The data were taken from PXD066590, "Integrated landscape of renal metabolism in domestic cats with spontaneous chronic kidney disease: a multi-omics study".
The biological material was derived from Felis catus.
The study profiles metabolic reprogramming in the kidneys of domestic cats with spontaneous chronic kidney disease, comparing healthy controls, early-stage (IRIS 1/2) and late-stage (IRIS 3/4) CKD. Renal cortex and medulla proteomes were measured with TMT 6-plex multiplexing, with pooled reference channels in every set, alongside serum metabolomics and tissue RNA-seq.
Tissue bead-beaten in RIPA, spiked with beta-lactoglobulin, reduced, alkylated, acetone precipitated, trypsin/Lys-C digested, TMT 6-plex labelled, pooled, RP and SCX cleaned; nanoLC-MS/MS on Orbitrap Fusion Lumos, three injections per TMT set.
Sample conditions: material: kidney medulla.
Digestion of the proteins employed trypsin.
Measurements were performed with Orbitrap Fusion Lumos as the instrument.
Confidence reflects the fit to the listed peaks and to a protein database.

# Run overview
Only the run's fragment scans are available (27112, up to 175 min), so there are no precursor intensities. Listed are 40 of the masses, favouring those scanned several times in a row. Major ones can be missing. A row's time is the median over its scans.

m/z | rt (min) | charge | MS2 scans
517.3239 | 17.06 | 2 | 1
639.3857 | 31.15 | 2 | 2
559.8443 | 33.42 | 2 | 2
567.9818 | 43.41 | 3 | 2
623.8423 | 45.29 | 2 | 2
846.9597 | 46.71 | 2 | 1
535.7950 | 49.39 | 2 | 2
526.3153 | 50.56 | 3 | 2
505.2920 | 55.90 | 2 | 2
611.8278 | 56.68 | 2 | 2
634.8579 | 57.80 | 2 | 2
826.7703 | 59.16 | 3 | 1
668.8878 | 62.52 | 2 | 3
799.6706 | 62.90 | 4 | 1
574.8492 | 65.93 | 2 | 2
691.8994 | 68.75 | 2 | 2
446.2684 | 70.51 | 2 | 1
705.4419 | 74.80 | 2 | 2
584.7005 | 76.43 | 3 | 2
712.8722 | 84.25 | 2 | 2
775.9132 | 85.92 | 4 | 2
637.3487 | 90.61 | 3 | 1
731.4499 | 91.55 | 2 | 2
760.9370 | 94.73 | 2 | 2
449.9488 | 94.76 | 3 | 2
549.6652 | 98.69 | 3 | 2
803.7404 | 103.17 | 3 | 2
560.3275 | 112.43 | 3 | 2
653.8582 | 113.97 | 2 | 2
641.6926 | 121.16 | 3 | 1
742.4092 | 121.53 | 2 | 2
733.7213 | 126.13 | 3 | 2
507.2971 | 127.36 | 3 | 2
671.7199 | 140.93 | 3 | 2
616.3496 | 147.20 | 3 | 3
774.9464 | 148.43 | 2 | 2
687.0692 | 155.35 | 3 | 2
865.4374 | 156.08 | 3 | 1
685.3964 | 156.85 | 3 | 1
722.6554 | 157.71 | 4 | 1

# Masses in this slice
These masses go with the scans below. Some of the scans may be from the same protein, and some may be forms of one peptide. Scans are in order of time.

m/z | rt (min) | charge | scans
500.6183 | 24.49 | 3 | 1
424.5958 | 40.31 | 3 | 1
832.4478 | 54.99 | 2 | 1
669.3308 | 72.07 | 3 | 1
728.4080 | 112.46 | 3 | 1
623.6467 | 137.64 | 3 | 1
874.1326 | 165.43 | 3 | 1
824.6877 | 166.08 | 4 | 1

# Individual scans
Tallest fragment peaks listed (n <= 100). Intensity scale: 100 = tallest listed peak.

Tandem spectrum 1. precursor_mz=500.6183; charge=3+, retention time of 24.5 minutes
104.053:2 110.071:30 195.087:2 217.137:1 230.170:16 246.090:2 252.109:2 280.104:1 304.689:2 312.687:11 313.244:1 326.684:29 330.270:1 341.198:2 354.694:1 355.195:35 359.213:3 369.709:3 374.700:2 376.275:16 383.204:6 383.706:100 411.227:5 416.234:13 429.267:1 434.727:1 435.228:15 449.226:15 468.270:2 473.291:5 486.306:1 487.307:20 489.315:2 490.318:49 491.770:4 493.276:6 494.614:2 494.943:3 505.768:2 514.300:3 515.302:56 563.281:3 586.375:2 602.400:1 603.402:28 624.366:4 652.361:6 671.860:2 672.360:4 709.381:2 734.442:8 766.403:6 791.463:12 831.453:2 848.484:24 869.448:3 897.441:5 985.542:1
Ions assigned: 376.275 y1; 490.318 y2; 603.402 y3; 734.442 y4; 791.463 y5; 848.484 y6; 985.542 y7; 493.276 y7^2; 359.213 b1; 416.234 b2; 515.302 b3; 652.361 b4; 326.684 b4^2; 709.381 b5; 355.195 b5^2; 766.403 b6; 383.706 b6^2; 897.441 b7; 449.226 b7^2; 505.768 b8^2; 473.291 y2-17; 586.375 y3-17; 831.453 y6-17; 374.700 b6-18^2; 487.307 a3; 624.366 a4; 869.448 a7; 494.614 parent-18^3; 494.943 parent-17^3; 195.087 internal HG; 246.090 internal GGM; 252.109 internal HGG; 104.053 immonium M; 110.071 immonium H; 230.170 intact tag
Candidate sequences:
* [TMT6plex]-EGVHGGMINK[TMT6plex] [0.99]

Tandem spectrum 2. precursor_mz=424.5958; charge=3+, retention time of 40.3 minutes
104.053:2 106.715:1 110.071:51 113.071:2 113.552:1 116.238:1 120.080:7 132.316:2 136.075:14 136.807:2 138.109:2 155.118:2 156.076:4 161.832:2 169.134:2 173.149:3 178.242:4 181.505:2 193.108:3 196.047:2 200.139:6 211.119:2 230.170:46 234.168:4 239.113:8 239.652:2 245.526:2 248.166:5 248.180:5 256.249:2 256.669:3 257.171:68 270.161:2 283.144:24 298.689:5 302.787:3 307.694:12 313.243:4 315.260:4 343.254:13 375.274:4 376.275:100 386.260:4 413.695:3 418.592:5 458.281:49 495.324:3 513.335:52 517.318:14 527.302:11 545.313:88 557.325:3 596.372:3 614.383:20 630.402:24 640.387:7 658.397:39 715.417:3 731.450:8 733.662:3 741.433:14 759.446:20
Ions assigned: 376.275 y1; 513.335 y2; 257.171 y2^2; 614.383 y3; 307.694 y3^2; 343.254 b1; 458.281 b2; 545.313 b3; 658.397 b4; 759.446 b5; 495.324 y2-18; 596.372 y3-18; 298.689 y3-18^2; 527.302 b3-18; 640.387 b4-18; 741.433 b5-18; 315.260 a1; 517.318 a3; 630.402 a4; 731.450 a5; 418.592 parent-18^3; 211.119 internal TH-28; 239.113 internal TH; 110.071 immonium H; 230.170 intact tag
Candidate sequences:
* [TMT6plex]-LDSLTHK[TMT6plex] [0.99]

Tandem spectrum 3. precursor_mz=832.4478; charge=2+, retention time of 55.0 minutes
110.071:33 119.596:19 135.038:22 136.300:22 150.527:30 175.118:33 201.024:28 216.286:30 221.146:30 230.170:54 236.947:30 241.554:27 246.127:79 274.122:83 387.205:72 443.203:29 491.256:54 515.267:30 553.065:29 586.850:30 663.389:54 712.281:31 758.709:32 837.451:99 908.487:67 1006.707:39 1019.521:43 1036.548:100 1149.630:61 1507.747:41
Ions assigned: 663.389 y4; 837.451 y6; 908.487 y7; 1036.548 y8; 1149.630 y9; 274.122 b2; 387.205 b3; 515.267 b4; 1019.521 y8-17; 246.127 a2; 230.170 intact tag
Candidate sequences:
* C[Carbamidomethyl]LLQIQASSGETK[TMT6plex] [0.99]

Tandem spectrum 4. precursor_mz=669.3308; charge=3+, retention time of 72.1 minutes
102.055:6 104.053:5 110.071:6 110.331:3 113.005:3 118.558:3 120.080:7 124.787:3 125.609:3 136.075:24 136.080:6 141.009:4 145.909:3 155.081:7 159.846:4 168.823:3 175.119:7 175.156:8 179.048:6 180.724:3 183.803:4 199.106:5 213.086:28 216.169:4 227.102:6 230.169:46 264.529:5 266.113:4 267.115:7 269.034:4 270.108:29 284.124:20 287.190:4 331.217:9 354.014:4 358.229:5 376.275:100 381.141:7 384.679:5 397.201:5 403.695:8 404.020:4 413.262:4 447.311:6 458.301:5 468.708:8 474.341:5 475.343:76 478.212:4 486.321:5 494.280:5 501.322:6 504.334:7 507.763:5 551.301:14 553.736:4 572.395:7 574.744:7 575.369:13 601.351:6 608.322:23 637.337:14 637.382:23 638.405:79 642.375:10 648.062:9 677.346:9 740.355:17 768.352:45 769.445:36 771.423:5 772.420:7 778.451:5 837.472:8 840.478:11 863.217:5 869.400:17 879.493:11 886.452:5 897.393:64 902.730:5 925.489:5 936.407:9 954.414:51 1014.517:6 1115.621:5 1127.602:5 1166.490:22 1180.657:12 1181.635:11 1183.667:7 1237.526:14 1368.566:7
Ions assigned: 376.275 y1; 475.343 y2; 638.405 y3; 769.445 y4; 840.478 y5; 331.217 b1; 494.280 b2; 551.301 b3; 608.322 b4; 768.352 b5; 897.393 b6; 954.414 b7; 1166.490 b9; 1237.526 b10; 1368.566 b11; 936.407 b7-18; 740.355 a5; 869.400 a6; 155.081 internal GP; 213.086 internal PD; 266.113 internal EGP-18; 270.108 internal GPD; 284.124 internal EGP; 102.055 immonium E; 104.053 immonium M; 136.075 immonium Y; 230.169 intact tag
Candidate sequences:
* [TMT6plex]-TYGGC[Carbamidomethyl]EGPDAMYVK[TMT6plex] [0.99]

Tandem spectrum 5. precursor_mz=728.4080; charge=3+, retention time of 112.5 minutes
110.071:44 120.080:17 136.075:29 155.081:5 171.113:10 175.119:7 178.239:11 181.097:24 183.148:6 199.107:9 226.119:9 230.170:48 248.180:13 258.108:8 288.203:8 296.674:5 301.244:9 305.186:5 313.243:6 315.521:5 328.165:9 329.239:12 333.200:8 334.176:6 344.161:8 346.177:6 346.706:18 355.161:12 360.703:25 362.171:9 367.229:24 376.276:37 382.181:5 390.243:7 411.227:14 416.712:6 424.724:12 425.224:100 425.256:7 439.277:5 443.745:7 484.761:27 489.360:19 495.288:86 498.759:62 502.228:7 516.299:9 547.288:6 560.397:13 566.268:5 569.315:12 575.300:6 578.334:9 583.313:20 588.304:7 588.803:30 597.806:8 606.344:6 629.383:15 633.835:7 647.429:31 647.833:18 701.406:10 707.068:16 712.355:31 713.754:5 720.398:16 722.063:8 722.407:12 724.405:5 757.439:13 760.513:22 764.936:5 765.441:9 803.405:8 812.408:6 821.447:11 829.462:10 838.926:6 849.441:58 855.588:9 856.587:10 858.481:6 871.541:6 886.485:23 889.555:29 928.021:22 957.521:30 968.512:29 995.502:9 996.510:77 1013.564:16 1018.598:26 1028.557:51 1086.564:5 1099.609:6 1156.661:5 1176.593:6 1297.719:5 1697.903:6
Ions assigned: 376.276 y1; 489.360 y2; 560.397 y3; 647.429 y4; 760.513 y5; 889.555 y6; 1018.598 y7; 578.334 y8^2; 516.299 b3; 629.383 b4; 757.439 b5; 886.485 b6; 957.521 b7; 1028.557 b8; 583.313 b9^2; 647.833 b10^2; 712.355 b11^2; 812.408 b13^2; 871.541 y6-18; 803.405 b13-18^2; 838.926 b14-18^2; 722.407 parent-18^3; 110.071 immonium H; 230.170 intact tag
Candidate sequences:
* [TMT6plex]-AQSLQEAAHEELSALK[TMT6plex] [0.99]

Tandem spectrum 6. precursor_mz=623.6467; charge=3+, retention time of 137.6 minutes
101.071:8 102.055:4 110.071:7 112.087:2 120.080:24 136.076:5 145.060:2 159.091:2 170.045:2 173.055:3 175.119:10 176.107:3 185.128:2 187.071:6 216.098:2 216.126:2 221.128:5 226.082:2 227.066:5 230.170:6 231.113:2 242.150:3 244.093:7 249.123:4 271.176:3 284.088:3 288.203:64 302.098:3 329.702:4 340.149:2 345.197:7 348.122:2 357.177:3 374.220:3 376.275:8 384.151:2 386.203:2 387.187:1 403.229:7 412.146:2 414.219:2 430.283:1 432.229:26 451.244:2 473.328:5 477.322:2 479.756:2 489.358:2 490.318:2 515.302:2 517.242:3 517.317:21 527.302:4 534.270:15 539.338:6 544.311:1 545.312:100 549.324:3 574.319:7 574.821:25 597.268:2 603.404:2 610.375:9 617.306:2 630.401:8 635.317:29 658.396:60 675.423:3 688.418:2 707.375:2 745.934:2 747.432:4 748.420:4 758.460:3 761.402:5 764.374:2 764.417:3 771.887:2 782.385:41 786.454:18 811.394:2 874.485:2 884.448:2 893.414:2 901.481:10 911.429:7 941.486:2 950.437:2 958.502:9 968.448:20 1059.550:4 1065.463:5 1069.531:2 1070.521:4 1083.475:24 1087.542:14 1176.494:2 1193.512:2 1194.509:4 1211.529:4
Ions assigned: 175.119 y1; 288.203 y2; 403.229 y3; 534.270 y4; 635.317 y5; 782.385 y6; 911.429 y7; 968.448 y8; 1083.475 y9; 1211.529 y10; 345.197 b1; 432.229 b2; 545.312 b3; 658.396 b4; 786.454 b5; 901.481 b6; 958.502 b7; 1087.542 b8; 271.176 y2-17; 386.203 y3-17; 517.242 y4-17; 617.306 y5-18; 764.374 y6-18; 893.414 y7-18; 950.437 y8-18; 1065.463 y9-18; 1194.509 y10-17; 597.268 y10-18^2; 414.219 b2-18; 527.302 b3-18; 884.448 b6-17; 1069.531 b8-18; 1070.521 b8-17; 517.317 a3; 630.401 a4; 758.460 a5; 1059.550 a8; 145.060 internal DG-28; 173.055 internal DG; 187.071 internal GE; 216.098 internal QD-28; 221.128 internal FT-28; 231.113 internal FT-18; 242.150 internal LQ; 244.093 internal QD; 249.123 internal FT; 284.088 internal DGE-18; 302.098 internal DGE; 348.122 internal TMD; 357.177 internal LQD; 101.071 immonium Q; 102.055 immonium E; 112.087 immonium R-17; 120.080 immonium F; 230.170 intact tag
Candidate sequences:
* [TMT6plex]-DSLLQDGEFTMDLR [0.99]

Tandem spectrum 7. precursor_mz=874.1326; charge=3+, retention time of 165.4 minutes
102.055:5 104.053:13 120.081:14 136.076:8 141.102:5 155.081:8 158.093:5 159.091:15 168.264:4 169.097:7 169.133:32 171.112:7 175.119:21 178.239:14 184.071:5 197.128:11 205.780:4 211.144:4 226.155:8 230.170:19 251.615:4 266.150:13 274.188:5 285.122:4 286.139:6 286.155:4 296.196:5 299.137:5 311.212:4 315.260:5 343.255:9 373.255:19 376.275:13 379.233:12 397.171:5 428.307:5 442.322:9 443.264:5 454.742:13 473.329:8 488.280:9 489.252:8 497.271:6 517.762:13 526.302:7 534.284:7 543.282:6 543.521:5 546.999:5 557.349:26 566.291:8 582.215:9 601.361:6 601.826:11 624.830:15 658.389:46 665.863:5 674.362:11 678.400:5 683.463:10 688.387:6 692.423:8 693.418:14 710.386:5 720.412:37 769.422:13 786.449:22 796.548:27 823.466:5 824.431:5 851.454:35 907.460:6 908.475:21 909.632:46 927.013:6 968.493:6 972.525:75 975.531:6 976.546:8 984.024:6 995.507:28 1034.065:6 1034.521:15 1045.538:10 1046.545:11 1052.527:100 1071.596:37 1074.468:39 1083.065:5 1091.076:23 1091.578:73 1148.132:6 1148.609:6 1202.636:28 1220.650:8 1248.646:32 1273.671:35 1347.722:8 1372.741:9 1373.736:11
Ions assigned: 175.119 y1; 274.188 y2; 373.255 y3; 488.280 y4; 601.361 y5; 658.389 y6; 786.449 y7; 972.525 y8; 1071.596 y9; 1202.636 y10; 601.826 y10^2; 1273.671 y11; 1372.741 y12; 343.255 b1; 442.322 b2; 557.349 b3; 720.412 b4; 851.454 b5; 908.475 b6; 995.507 b7; 1052.527 b8; 1248.646 b10; 1347.722 b11; 158.093 y1-17; 769.422 y7-17; 1034.521 b8-18; 315.260 a1; 1220.650 a10; 155.081 internal GP; 169.133 internal PV-28; 171.112 internal VA; 197.128 internal PV; 286.139 internal GLD; 286.155 internal VW; 296.196 internal PVV; 299.137 internal GSGP; 104.053 immonium M; 136.076 immonium Y; 159.091 immonium W; 230.170 intact tag; 1373.736 y12 M+1
Candidate sequences:
* [TMT6plex]-LVDYMGSGPVVAMVWQGLDVVR [0.99]

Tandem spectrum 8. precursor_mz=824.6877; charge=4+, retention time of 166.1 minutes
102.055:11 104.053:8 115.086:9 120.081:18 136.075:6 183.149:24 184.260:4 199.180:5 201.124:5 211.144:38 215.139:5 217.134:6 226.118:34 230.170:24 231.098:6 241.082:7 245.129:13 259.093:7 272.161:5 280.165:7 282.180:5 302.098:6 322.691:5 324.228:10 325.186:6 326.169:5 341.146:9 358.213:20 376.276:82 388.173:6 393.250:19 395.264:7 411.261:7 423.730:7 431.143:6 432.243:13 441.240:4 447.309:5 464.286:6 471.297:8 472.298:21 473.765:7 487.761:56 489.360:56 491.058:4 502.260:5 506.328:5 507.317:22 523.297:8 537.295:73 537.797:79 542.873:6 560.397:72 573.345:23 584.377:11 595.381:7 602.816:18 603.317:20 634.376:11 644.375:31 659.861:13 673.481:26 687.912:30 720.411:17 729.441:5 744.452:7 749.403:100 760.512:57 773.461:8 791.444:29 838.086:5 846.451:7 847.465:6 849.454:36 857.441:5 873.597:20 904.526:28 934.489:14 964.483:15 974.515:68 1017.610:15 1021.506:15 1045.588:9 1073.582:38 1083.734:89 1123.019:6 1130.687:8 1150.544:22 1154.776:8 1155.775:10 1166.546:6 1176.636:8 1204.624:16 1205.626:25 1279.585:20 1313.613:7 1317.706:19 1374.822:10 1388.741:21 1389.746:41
Ions assigned: 376.276 y1; 507.317 y2; 644.375 y3; 322.691 y3^2; 791.444 y4; 904.526 y5; 1017.610 y6; 1130.687 y7; 1374.822 y9; 687.912 y9^2; 744.452 y10^2; 472.298 b2; 573.345 b3; 720.411 b4; 849.454 b5; 964.483 b6; 1021.506 b7; 1150.544 b8; 1279.585 b9; 302.098 internal EN[Deamidated]G; 358.213 internal LPF; 431.143 internal EN[Deamidated]GE; 471.297 internal LPFL; 584.377 internal PFLIL; 102.055 immonium E; 104.053 immonium M; 120.081 immonium F; 230.170 intact tag
Candidate sequences:
* [TMT6plex]-EITFEN[Deamidated]GEELTEEGLPFLILFHMK[TMT6plex] [0.99]

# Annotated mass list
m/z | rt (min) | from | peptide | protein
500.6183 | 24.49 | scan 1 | [TMT6plex]-EGVHGGMINK[TMT6plex] | PFN1
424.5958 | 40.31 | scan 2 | [TMT6plex]-LDSLTHK[TMT6plex] | CLCC1
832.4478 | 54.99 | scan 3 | C[Carbamidomethyl]LLQIQASSGETK[TMT6plex] | SLC25A20
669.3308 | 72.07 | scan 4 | [TMT6plex]-TYGGC[Carbamidomethyl]EGPDAMYVK[TMT6plex] | TCEB1
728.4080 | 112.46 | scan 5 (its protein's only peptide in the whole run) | [TMT6plex]-AQSLQEAAHEELSALK[TMT6plex] | FYCO1 (rests on one peptide)
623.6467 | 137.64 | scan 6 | [TMT6plex]-DSLLQDGEFTMDLR | PFN1
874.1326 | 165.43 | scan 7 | [TMT6plex]-LVDYMGSGPVVAMVWQGLDVVR | nucleoside-diphosphate kinase (A0ABI7WED9)
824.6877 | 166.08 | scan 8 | [TMT6plex]-EITFEN[Deamidated]GEELTEEGLPFLILFHMK[TMT6plex] | ERP44

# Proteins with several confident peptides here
- Scans 1 and 6: 2 peptides of Profilin (PFN1, A0ABI7ZTY4). These scans cover residues 117-130 and 158-167 of its 181 residues.